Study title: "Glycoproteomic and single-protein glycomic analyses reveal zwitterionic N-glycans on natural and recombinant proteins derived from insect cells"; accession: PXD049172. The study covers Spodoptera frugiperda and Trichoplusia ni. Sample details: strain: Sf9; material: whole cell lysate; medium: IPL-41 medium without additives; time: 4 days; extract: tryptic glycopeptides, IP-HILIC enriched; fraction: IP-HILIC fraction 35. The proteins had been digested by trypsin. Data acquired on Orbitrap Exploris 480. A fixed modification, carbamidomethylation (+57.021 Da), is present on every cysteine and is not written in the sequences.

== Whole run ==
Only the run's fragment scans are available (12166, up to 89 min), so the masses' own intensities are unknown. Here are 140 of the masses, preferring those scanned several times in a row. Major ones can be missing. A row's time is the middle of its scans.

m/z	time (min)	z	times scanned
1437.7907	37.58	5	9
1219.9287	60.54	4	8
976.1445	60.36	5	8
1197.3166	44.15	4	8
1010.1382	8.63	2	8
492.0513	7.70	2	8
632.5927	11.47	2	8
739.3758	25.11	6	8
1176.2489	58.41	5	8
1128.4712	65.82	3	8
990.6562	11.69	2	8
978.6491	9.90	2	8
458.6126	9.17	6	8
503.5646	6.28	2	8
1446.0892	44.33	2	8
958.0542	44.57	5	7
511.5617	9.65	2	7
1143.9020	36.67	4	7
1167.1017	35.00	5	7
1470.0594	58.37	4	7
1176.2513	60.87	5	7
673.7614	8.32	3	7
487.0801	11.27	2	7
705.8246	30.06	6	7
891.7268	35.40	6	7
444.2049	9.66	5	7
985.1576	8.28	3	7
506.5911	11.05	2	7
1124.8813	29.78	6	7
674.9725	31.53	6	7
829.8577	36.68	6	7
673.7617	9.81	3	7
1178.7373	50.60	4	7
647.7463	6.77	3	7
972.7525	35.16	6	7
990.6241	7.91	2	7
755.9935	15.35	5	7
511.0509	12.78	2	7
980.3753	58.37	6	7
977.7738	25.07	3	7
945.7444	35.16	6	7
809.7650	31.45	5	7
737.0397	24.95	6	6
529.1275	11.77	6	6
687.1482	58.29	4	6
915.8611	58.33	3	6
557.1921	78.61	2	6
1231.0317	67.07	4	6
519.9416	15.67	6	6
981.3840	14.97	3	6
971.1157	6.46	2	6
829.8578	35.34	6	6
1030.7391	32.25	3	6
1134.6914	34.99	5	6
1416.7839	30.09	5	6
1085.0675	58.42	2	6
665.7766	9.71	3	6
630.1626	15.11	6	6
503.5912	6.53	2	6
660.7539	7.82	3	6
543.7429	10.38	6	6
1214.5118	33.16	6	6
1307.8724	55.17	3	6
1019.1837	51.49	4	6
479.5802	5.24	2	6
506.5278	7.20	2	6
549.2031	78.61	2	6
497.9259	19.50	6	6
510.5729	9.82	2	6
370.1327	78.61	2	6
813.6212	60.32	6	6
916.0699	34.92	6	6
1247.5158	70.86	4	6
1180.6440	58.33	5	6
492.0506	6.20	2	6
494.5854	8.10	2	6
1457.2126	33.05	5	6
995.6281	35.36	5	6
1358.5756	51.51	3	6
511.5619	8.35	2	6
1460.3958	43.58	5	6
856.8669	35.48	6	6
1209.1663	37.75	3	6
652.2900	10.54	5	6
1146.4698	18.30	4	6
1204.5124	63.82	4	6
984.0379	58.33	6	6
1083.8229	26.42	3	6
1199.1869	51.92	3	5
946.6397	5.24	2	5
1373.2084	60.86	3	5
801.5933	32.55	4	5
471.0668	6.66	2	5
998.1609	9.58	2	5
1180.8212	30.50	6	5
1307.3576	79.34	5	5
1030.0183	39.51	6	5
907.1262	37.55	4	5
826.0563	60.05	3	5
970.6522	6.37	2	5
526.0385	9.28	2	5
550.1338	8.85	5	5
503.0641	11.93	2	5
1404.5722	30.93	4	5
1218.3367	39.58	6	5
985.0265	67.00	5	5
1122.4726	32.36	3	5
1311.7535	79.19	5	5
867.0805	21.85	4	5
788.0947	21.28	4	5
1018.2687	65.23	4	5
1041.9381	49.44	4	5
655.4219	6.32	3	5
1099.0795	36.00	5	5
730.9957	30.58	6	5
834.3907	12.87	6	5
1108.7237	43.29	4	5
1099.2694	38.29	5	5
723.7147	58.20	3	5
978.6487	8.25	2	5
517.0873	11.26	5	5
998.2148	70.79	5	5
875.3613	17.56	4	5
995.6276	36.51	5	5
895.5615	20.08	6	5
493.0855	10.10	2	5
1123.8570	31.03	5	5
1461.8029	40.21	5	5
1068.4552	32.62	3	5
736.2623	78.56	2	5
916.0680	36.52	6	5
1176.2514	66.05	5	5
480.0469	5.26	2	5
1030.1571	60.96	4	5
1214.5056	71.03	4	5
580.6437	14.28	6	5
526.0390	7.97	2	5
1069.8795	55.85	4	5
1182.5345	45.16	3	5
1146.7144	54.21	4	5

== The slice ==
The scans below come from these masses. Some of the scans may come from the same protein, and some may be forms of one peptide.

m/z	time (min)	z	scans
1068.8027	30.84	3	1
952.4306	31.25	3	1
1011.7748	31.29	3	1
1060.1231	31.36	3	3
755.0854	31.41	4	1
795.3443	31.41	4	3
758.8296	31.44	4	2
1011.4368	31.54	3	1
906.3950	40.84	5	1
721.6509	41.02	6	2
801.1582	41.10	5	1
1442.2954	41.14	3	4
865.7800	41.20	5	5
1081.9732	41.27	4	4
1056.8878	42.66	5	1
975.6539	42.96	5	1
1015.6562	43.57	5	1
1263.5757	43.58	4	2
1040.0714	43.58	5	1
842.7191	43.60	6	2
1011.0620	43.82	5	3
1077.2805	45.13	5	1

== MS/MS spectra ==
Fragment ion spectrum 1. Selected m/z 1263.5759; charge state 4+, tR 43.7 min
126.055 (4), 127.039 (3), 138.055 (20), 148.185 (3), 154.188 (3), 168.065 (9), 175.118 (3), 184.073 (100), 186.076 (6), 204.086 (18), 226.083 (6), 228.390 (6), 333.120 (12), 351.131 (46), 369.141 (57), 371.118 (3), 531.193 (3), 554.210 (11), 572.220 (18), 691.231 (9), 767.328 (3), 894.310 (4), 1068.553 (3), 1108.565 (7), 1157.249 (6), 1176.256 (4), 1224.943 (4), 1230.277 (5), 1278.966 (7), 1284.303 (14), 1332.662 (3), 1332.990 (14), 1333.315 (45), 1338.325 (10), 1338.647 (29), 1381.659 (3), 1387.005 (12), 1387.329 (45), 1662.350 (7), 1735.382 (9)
Fragment matches: -
Leading candidate: unidentified

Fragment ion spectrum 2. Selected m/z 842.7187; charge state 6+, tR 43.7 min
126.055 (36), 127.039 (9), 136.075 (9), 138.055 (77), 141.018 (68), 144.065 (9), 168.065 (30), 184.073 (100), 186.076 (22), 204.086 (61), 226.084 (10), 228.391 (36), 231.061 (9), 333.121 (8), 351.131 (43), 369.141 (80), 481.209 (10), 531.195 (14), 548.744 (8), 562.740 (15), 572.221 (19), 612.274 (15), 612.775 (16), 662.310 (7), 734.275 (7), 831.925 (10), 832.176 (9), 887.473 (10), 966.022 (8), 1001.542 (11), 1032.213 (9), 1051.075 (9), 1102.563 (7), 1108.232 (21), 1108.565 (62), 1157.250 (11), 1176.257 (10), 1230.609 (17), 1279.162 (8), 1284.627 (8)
Fragment matches: -
Leading candidate: no peptide assigned

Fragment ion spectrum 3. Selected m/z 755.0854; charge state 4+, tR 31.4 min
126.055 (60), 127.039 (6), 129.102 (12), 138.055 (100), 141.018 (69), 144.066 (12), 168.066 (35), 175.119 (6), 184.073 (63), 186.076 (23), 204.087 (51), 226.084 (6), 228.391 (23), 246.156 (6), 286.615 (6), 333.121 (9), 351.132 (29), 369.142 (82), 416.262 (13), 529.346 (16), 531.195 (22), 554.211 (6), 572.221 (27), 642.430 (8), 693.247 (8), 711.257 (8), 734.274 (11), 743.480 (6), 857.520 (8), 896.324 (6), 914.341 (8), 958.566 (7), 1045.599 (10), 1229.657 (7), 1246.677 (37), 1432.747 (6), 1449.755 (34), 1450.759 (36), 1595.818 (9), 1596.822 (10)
Fragment matches: ox HexNAc fragment = 138.055, ox HexNAc fragment = 144.066, ox HexNAc-2H2O = 168.066, y1 = 175.119, b2-H2O = 184.073, ox HexNAc-H2O = 186.076, ox HexNAc = 204.087, y2 = 246.156, y4 = 416.262, y5 = 529.346, y6 = 642.430, y7 = 743.480, y8 = 857.520, y9 = 958.566, y10 = 1045.599, Y0 = 1246.677, Y1 = 1449.755, Y1 13C = 1450.759, Y1+Fuc = 1595.818, Y1+Fuc 13C = 1596.822
Leading candidate: N[Glycan:HexNAc4Hex5Fuc1]SSTNTLLAVAR selected as M+2, high, 90%

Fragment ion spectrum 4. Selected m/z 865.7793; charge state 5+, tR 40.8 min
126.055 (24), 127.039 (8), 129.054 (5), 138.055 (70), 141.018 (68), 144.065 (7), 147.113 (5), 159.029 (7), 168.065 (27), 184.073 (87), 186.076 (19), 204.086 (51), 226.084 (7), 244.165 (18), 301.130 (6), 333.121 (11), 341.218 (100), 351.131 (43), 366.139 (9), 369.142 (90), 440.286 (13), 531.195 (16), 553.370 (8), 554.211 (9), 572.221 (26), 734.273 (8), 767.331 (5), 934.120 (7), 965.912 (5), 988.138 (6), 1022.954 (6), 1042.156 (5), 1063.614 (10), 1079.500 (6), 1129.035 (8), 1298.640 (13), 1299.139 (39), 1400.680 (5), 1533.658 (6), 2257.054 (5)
Fragment matches: -
Leading candidate: unidentified

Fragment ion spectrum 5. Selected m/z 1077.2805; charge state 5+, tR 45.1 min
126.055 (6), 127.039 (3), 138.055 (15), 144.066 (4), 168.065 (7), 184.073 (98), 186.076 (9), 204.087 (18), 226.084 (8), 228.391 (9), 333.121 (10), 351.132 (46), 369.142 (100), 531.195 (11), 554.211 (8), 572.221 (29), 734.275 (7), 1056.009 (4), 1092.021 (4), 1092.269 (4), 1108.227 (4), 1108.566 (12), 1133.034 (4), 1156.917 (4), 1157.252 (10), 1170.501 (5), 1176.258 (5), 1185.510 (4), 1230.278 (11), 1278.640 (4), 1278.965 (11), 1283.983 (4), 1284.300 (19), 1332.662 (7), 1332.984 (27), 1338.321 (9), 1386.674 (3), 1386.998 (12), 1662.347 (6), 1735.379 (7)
Fragment matches: -
Leading candidate: no reliable match

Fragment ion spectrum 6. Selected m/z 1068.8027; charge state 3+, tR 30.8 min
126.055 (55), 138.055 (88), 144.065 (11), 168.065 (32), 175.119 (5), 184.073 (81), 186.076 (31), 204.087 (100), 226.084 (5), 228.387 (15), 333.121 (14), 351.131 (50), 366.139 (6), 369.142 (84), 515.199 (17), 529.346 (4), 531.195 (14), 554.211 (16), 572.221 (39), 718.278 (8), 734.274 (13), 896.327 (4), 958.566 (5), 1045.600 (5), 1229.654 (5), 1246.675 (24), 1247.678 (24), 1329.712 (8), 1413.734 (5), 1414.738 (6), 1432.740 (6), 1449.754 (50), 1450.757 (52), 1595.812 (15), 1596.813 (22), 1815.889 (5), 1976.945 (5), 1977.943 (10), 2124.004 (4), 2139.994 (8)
Fragment matches: ox HexNAc fragment = 138.055, ox HexNAc fragment = 144.065, ox HexNAc-2H2O = 168.065, y1 = 175.119, b2-H2O = 184.073, ox HexNAc-H2O = 186.076, ox HexNAc = 204.087, ox HexHexNAc = 366.139, y5 = 529.346, y9 = 958.566, y10 = 1045.600, Y0 = 1246.675, Y0 13C = 1247.678, Y1 = 1449.754, Y1 13C = 1450.757, Y1+Fuc = 1595.812, Y1+Fuc 13C = 1596.813, Y4 = 1976.945, Y4 13C = 1977.943
Leading candidate: NSSTNTLLAVAR with an N-glycan of about 1956 Da, composition not settled, taking the precursor as the M+2 isotope peak, high, 90%

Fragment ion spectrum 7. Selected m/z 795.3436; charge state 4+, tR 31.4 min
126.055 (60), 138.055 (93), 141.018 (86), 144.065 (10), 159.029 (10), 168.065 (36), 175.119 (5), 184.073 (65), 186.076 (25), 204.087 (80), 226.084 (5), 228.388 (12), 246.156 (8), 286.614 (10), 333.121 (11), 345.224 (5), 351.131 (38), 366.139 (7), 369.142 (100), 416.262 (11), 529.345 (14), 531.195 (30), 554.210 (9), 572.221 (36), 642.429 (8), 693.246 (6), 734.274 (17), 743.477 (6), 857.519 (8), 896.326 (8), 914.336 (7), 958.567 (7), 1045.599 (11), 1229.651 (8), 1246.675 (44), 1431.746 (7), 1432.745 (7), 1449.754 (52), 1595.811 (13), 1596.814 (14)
Fragment matches: ox HexNAc fragment = 138.055, ox HexNAc fragment = 144.065, ox HexNAc-2H2O = 168.065, y1 = 175.119, b2-H2O = 184.073, ox HexNAc-H2O = 186.076, ox HexNAc = 204.087, y2 = 246.156, y3 = 345.224, ox HexHexNAc = 366.139, y4 = 416.262, y5 = 529.345, y6 = 642.429, y7 = 743.477, y8 = 857.519, y9 = 958.567, y10 = 1045.599, Y0 = 1246.675, Y1 = 1449.754, Y1+Fuc = 1595.811, Y1+Fuc 13C = 1596.814
Leading candidate: N[Glycan:HexNAc4Hex6Fuc1]SSTNTLLAVAR selected as M+1, high, 90%

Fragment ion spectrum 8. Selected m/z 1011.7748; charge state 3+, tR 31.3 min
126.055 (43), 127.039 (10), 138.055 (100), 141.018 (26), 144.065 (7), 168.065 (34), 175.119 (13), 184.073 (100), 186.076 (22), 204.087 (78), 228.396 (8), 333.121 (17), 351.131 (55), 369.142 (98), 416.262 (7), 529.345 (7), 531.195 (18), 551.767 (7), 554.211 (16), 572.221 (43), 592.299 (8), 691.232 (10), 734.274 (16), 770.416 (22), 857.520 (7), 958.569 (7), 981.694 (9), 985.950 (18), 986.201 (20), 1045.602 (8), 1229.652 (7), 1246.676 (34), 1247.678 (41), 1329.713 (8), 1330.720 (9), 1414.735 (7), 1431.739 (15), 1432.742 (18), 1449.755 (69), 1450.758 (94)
Fragment matches: ox HexNAc fragment = 138.055, ox HexNAc fragment = 144.065, ox HexNAc-2H2O = 168.065, y1 = 175.119, b2-H2O = 184.073, ox HexNAc-H2O = 186.076, ox HexNAc = 204.087, y4 = 416.262, y5 = 529.345, y8 = 857.520, y9 = 958.569, y10 = 1045.602, Y0 = 1246.676, Y0 13C = 1247.678, Y1 = 1449.755, Y1 13C = 1450.758
Leading candidate: N[Glycan:HexNAc4Hex6]SSTNTLLAVAR selected as M+2, high, 90%

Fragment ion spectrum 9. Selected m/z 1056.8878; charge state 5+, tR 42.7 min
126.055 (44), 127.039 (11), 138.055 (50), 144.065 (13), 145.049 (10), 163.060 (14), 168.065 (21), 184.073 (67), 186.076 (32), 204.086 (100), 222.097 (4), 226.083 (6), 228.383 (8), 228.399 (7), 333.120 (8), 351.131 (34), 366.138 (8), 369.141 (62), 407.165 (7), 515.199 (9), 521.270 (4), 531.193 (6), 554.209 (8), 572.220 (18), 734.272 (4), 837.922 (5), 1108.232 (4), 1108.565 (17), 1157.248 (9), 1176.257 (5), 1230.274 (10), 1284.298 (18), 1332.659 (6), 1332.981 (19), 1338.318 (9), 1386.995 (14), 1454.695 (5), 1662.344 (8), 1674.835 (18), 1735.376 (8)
Fragment matches: -
Leading candidate: unknown

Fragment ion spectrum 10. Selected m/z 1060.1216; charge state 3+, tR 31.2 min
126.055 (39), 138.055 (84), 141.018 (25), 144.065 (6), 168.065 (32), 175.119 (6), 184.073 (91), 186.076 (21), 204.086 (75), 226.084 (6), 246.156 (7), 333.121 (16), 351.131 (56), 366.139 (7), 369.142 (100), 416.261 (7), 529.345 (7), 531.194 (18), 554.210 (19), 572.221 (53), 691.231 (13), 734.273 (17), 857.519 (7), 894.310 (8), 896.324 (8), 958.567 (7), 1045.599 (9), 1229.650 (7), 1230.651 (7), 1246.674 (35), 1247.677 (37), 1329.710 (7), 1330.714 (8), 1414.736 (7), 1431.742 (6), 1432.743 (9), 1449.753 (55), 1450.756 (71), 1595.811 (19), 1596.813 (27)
Fragment matches: ox HexNAc fragment = 138.055, ox HexNAc fragment = 144.065, ox HexNAc-2H2O = 168.065, y1 = 175.119, b2-H2O = 184.073, ox HexNAc-H2O = 186.076, ox HexNAc = 204.086, y2 = 246.156, ox HexHexNAc = 366.139, y4 = 416.261, y5 = 529.345, y8 = 857.519, y9 = 958.567, y10 = 1045.599, Y0 = 1246.674, Y0 13C = 1247.677, Y1 = 1449.753, Y1 13C = 1450.756, Y1+Fuc = 1595.811, Y1+Fuc 13C = 1596.813
Leading candidate: N[Glycan:HexNAc4Hex6Fuc1]SSTNTLLAVAR selected as M+1, high, 90%

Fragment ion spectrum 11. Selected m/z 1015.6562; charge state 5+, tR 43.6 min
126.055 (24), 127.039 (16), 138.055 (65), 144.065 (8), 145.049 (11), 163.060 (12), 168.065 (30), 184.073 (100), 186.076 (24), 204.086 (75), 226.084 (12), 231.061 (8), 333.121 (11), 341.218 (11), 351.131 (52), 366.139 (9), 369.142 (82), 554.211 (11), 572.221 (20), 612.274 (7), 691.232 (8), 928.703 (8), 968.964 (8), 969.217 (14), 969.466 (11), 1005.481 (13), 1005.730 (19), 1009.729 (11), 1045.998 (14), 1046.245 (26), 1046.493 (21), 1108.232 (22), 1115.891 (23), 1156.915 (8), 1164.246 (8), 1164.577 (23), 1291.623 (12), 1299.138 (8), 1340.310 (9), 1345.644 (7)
Fragment matches: -
Leading candidate: unassigned

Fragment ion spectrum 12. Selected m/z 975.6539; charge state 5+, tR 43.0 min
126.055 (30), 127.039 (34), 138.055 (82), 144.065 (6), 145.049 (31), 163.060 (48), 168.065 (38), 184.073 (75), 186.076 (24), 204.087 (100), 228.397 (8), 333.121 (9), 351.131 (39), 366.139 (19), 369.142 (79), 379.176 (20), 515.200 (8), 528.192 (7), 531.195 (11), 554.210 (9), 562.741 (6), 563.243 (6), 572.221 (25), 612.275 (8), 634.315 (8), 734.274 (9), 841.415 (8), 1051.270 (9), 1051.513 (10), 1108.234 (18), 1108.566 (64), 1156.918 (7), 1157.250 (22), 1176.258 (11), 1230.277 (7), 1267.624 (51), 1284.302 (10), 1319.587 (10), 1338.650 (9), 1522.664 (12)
Fragment matches: -
Leading candidate: unknown

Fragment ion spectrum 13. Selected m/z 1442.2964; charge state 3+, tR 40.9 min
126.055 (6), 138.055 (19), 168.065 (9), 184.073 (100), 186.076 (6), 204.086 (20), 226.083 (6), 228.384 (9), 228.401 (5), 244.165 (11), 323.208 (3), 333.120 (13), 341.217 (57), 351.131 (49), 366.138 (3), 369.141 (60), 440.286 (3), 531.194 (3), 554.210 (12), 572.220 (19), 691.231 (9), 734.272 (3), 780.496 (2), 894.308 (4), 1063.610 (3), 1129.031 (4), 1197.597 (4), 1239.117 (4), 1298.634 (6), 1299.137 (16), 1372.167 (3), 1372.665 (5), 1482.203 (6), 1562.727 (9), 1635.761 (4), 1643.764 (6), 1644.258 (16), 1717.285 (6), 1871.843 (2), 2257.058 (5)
Fragment matches: -
Leading candidate: unidentified

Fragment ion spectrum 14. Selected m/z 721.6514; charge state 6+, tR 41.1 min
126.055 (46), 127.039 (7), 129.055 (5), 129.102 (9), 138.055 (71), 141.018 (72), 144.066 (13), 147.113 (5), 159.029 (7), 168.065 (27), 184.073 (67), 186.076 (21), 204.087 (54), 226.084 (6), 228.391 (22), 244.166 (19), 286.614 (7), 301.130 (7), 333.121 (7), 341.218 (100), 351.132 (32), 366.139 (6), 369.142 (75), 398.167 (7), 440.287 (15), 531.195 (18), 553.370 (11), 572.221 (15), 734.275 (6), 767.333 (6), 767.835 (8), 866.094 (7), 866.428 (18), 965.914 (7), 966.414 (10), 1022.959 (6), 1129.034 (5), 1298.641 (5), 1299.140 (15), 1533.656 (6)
Fragment matches: -
Leading candidate: no reliable match

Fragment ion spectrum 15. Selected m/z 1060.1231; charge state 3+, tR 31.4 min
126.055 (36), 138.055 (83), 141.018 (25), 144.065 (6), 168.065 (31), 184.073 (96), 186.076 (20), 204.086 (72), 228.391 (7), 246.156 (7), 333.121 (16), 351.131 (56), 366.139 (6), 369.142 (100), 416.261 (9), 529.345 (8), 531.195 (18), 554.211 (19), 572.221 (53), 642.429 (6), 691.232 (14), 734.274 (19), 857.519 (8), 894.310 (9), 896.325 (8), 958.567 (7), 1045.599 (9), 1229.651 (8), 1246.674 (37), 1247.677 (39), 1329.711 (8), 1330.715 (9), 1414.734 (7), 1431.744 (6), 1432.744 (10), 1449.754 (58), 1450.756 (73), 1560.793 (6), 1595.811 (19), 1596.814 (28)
Fragment matches: ox HexNAc fragment = 138.055, ox HexNAc fragment = 144.065, ox HexNAc-2H2O = 168.065, b2-H2O = 184.073, ox HexNAc-H2O = 186.076, ox HexNAc = 204.086, y2 = 246.156, ox HexHexNAc = 366.139, y4 = 416.261, y5 = 529.345, y6 = 642.429, y8 = 857.519, y9 = 958.567, y10 = 1045.599, Y0 = 1246.674, Y0 13C = 1247.677, Y1 = 1449.754, Y1 13C = 1450.756, Y1+Fuc = 1595.811, Y1+Fuc 13C = 1596.814
Leading candidate: N[Glycan:HexNAc4Hex6Fuc1]SSTNTLLAVAR selected as M+1, high, 90%

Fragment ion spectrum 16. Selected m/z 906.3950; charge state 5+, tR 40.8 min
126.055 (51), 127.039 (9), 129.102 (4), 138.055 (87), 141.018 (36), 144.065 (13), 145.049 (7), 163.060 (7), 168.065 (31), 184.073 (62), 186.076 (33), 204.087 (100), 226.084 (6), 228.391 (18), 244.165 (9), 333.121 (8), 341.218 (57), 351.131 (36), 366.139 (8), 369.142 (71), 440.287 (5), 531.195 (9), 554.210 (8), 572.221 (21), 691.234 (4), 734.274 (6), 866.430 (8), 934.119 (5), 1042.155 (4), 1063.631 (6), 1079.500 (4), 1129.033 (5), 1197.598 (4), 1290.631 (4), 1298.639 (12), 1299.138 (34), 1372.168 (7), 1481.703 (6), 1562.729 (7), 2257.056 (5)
Fragment matches: -
Leading candidate: unidentified

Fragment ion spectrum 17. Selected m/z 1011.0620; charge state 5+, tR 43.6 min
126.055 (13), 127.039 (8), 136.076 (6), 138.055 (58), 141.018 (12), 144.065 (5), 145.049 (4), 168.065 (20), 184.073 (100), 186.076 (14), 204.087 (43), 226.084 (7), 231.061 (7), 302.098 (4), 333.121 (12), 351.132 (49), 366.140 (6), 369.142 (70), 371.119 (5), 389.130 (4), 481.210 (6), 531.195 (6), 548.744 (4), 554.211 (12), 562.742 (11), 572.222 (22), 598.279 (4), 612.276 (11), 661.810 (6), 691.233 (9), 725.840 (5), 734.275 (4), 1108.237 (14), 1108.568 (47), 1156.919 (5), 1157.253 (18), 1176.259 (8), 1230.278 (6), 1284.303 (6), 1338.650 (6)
Fragment matches: imm(Y) = 136.076, ox HexNAc fragment = 138.055, ox HexNAc fragment = 144.065, ox HexNAc-2H2O = 168.065, ox HexNAc-H2O = 186.076, ox HexNAc = 204.087, b2 = 231.061, b3 = 302.098, ox HexHexNAc = 366.140, b4-H2O = 371.119, b4 = 389.130, b9++ = 481.210, b10++ = 562.742, b11++ = 612.276, b12++ = 661.810, b14++ = 725.840, Y1+++ = 1108.237, Y1+++ 13C = 1108.568, Y1+Fuc+++ = 1156.919, Y1+Fuc+++ 13C = 1157.253
Leading candidate: DDASIQHGHYVVAGVPARN[Glycan:HexNAc4Hex6Fuc1]SSTNTLLAVAR selected as M+1, high, 90%

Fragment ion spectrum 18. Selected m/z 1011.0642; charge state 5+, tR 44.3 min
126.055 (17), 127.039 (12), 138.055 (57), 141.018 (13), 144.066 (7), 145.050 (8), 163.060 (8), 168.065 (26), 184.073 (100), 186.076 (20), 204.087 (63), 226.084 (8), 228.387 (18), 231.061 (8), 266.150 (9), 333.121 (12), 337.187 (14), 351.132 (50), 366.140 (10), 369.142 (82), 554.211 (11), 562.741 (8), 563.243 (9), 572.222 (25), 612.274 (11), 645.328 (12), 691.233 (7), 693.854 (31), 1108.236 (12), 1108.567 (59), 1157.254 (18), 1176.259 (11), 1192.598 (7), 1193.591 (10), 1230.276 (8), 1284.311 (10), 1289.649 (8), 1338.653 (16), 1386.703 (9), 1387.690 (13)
Fragment matches: -
Leading candidate: unidentified

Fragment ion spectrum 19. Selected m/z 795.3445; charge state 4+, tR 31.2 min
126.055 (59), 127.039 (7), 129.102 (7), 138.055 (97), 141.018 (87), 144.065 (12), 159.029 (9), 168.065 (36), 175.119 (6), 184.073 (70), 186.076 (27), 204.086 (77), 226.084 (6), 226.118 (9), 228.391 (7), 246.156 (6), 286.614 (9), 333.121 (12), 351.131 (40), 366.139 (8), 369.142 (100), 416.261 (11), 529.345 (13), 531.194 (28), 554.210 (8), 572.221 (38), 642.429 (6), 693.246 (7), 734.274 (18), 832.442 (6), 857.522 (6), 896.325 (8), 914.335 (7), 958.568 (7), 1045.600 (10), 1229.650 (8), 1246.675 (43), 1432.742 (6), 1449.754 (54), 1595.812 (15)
Fragment matches: ox HexNAc fragment = 138.055, ox HexNAc fragment = 144.065, ox HexNAc-2H2O = 168.065, y1 = 175.119, b2-H2O = 184.073, ox HexNAc-H2O = 186.076, ox HexNAc = 204.086, y2 = 246.156, ox HexHexNAc = 366.139, y4 = 416.261, y5 = 529.345, y6 = 642.429, y8 = 857.522, y9 = 958.568, y10 = 1045.600, Y0 = 1246.675, Y1 = 1449.754, Y1+Fuc = 1595.812
Leading candidate: N[Glycan:HexNAc4Hex6Fuc1]SSTNTLLAVAR selected as M+1, high, 90%

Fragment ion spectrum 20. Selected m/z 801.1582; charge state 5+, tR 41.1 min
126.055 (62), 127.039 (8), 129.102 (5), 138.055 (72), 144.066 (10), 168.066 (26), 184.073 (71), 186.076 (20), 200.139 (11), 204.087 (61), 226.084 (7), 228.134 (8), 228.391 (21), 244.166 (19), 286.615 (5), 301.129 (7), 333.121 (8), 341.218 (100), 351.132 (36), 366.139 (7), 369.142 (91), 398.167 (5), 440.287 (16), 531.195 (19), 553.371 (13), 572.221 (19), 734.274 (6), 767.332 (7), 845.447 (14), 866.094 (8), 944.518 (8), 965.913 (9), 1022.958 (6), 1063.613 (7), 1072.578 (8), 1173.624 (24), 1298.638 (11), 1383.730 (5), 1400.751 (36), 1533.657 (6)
Fragment matches: -
Leading candidate: not identified

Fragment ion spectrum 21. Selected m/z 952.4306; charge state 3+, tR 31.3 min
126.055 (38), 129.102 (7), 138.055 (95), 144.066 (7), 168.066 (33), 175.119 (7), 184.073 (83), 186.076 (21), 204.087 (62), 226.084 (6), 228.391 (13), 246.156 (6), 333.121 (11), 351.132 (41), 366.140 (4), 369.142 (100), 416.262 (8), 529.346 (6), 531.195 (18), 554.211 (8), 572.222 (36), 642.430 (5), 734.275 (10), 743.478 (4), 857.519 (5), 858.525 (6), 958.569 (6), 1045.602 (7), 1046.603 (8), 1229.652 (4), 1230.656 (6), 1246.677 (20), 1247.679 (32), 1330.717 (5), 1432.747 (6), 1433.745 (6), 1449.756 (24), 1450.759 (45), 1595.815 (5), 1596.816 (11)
Fragment matches: ox HexNAc fragment = 138.055, ox HexNAc fragment = 144.066, ox HexNAc-2H2O = 168.066, y1 = 175.119, b2-H2O = 184.073, ox HexNAc-H2O = 186.076, ox HexNAc = 204.087, y2 = 246.156, ox HexHexNAc = 366.140, y4 = 416.262, y5 = 529.346, y6 = 642.430, y7 = 743.478, y8 = 857.519, y8 13C = 858.525, y9 = 958.569, y10 = 1045.602, y10 13C = 1046.603, Y0 = 1246.677, Y0 13C = 1247.679, Y1 = 1449.756, Y1 13C = 1450.759, Y1+Fuc = 1595.815, Y1+Fuc 13C = 1596.816
Leading candidate: N[Glycan:HexNAc4Hex4Fuc1]SSTNTLLAVAR selected as M+2, high, 90%

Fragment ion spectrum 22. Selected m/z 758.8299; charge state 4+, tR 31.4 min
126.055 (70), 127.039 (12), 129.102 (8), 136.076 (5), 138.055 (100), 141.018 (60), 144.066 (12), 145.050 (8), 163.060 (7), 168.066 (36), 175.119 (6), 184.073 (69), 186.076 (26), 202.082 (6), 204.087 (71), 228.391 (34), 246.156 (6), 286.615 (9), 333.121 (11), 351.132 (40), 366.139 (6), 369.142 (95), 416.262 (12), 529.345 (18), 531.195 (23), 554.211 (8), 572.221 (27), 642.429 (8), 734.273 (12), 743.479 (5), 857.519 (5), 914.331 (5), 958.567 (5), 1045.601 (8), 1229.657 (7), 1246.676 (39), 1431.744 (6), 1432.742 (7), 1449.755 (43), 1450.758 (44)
Fragment matches: ox HexNAc fragment = 138.055, ox HexNAc fragment = 144.066, ox HexNAc-2H2O = 168.066, y1 = 175.119, b2-H2O = 184.073, ox HexNAc-H2O = 186.076, b2 = 202.082, ox HexNAc = 204.087, y2 = 246.156, ox HexHexNAc = 366.139, y4 = 416.262, y5 = 529.345, y6 = 642.429, y7 = 743.479, y8 = 857.519, y9 = 958.567, y10 = 1045.601, Y0 = 1246.676, Y1 = 1449.755, Y1 13C = 1450.758
Leading candidate: N[Glycan:HexNAc4Hex6]SSTNTLLAVAR selected as M+1, high, 90%

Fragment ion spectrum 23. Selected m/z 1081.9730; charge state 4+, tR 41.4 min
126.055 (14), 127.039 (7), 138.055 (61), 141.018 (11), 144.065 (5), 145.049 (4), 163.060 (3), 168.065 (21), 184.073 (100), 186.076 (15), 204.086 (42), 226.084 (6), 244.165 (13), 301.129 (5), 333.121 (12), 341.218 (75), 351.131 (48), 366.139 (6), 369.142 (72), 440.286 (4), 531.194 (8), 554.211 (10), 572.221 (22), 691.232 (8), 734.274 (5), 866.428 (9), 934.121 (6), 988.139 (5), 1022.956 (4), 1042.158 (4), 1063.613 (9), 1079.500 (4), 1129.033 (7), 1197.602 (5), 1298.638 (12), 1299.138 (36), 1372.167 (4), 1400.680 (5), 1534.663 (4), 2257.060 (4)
Fragment matches: -
Leading candidate: not identified

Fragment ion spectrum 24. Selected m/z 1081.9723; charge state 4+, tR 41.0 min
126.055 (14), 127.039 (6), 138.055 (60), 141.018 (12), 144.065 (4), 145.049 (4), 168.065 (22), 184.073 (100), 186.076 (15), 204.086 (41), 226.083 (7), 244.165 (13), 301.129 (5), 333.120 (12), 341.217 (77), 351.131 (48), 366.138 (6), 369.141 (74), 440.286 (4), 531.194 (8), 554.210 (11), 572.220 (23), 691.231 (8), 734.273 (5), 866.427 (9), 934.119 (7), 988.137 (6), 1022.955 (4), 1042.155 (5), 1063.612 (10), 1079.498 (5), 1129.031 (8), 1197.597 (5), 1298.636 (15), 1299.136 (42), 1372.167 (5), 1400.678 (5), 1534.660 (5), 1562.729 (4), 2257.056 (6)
Fragment matches: -
Leading candidate: not identified

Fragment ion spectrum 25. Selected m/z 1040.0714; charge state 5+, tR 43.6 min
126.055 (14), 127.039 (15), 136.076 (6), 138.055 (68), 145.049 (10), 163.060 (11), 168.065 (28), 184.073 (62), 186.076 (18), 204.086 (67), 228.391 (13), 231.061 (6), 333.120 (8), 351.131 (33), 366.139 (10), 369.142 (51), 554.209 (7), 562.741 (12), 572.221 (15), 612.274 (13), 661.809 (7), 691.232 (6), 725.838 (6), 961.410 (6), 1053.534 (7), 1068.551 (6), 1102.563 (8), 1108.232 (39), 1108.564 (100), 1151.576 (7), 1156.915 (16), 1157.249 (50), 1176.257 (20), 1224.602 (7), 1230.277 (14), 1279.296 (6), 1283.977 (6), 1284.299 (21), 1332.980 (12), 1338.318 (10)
Fragment matches: imm(Y) = 136.076, ox HexNAc fragment = 138.055, ox HexNAc-2H2O = 168.065, ox HexNAc-H2O = 186.076, ox HexNAc = 204.086, b2 = 231.061, ox HexHexNAc = 366.139, b10++ = 562.741, b11++ = 612.274, b12++ = 661.809, b14++ = 725.838, b9 = 961.410, Y1+++ = 1108.232, Y1+++ 13C = 1108.564, Y1+Fuc+++ = 1156.915, Y1+Fuc+++ 13C = 1157.249, Y2+Fuc+++ = 1224.602
Leading candidate: DDASIQHGHYVVAGVPARNSSTNTLLAVAR carrying about 2077 Da of N-glycan of unsettled composition, high, 90%

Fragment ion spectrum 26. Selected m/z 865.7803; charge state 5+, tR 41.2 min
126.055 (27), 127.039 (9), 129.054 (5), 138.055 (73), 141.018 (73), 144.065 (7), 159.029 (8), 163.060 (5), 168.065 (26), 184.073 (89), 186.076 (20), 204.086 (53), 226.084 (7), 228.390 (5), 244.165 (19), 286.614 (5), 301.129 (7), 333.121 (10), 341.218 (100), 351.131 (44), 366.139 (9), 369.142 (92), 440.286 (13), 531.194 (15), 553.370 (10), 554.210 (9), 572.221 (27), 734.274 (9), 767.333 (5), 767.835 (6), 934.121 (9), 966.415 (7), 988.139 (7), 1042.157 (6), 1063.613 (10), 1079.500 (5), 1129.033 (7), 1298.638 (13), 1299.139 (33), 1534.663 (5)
Fragment matches: -
Leading candidate: unidentified

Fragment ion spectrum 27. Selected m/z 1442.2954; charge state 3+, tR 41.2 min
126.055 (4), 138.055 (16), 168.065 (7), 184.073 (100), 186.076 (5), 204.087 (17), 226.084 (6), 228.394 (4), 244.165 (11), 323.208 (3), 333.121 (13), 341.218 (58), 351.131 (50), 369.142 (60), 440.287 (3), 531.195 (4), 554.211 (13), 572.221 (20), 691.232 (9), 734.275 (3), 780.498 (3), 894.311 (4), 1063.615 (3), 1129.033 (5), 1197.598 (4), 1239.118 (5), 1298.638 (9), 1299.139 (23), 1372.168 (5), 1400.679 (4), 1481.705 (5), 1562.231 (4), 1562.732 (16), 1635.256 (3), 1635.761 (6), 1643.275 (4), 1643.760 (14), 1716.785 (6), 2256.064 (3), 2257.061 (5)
Fragment matches: ox HexNAc fragment = 138.055, ox HexNAc-2H2O = 168.065, ox HexNAc-H2O = 186.076, ox HexNAc = 204.087, y2 = 244.165, y3-H2O = 323.208, y3 = 341.218, y4 = 440.287, y7 = 780.498, y10 = 1063.615, Y1++ = 1298.638, Y1++ 13C = 1299.139, Y4++ = 1562.231, Y4++ 13C = 1562.732
Leading candidate: HYTN[Glycan:HexNAc4Hex6Fuc1]YSLHNAEPADNLLVPPK selected as M+1, high, 90%

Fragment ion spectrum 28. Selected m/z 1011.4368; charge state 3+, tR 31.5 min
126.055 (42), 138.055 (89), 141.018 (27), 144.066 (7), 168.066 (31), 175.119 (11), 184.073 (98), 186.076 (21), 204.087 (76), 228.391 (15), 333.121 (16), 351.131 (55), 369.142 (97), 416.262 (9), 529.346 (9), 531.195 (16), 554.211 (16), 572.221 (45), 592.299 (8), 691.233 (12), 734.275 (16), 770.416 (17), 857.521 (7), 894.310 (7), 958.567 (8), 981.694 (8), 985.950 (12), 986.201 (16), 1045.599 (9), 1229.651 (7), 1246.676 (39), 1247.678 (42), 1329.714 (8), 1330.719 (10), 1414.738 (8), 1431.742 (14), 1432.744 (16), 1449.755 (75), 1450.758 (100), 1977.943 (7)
Fragment matches: ox HexNAc fragment = 138.055, ox HexNAc fragment = 144.066, ox HexNAc-2H2O = 168.066, y1 = 175.119, b2-H2O = 184.073, ox HexNAc-H2O = 186.076, ox HexNAc = 204.087, y4 = 416.262, y5 = 529.346, y8 = 857.521, y9 = 958.567, y10 = 1045.599, Y0 = 1246.676, Y0 13C = 1247.678, Y1 = 1449.755, Y1 13C = 1450.758
Leading candidate: N[Glycan:HexNAc4Hex6]SSTNTLLAVAR selected as M+1, high, 90%

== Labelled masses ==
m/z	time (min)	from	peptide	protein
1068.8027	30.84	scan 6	NSSTNTLLAVAR with an N-glycan of about 1956 Da, composition not settled, taking the precursor as the M+2 isotope peak	alpha-glucosidase (A0A9R0EUG7)
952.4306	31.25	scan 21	N[Glycan:HexNAc4Hex4Fuc1]SSTNTLLAVAR selected as M+2	alpha-glucosidase (A0A9R0EUG7)
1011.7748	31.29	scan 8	N[Glycan:HexNAc4Hex6]SSTNTLLAVAR selected as M+2	alpha-glucosidase (A0A9R0EUG7)
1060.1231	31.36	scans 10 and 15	N[Glycan:HexNAc4Hex6Fuc1]SSTNTLLAVAR selected as M+1	alpha-glucosidase (A0A9R0EUG7)
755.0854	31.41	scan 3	N[Glycan:HexNAc4Hex5Fuc1]SSTNTLLAVAR selected as M+2	alpha-glucosidase (A0A9R0EUG7)
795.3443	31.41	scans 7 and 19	N[Glycan:HexNAc4Hex6Fuc1]SSTNTLLAVAR selected as M+1	alpha-glucosidase (A0A9R0EUG7)
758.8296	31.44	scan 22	N[Glycan:HexNAc4Hex6]SSTNTLLAVAR selected as M+1	alpha-glucosidase (A0A9R0EUG7)
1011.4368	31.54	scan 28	N[Glycan:HexNAc4Hex6]SSTNTLLAVAR selected as M+1	alpha-glucosidase (A0A9R0EUG7)
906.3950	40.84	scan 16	unassigned	-
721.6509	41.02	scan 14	unassigned	-
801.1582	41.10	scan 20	unassigned	-
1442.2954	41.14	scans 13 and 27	HYTN[Glycan:HexNAc4Hex6Fuc1]YSLHNAEPADNLLVPPK selected as M+1	alpha-glucosidase (A0A9R0EUG7)
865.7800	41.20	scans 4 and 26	unassigned	-
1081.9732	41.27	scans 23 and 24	unassigned	-
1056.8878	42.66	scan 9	unassigned	-
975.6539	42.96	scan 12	unassigned	-
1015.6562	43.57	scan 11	unassigned	-
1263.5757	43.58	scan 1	unassigned	-
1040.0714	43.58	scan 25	DDASIQHGHYVVAGVPARNSSTNTLLAVAR with an N-glycan of about 2077 Da, composition not settled	alpha-glucosidase (A0A9R0EUG7)
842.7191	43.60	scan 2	unassigned	-
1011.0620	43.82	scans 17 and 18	DDASIQHGHYVVAGVPARN[Glycan:HexNAc4Hex6Fuc1]SSTNTLLAVAR selected as M+1	alpha-glucosidase (A0A9R0EUG7)
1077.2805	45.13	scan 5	unassigned	-

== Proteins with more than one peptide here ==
- Scans 3, 6, 7, 8, 10, 15, 17, 19, 21, 22, 25, 27 and 28: 3 peptides of alpha-glucosidase (LOC118275538, A0A9R0EUG7). These scans cover residues 504-533 and 577-597 of its 612 residues.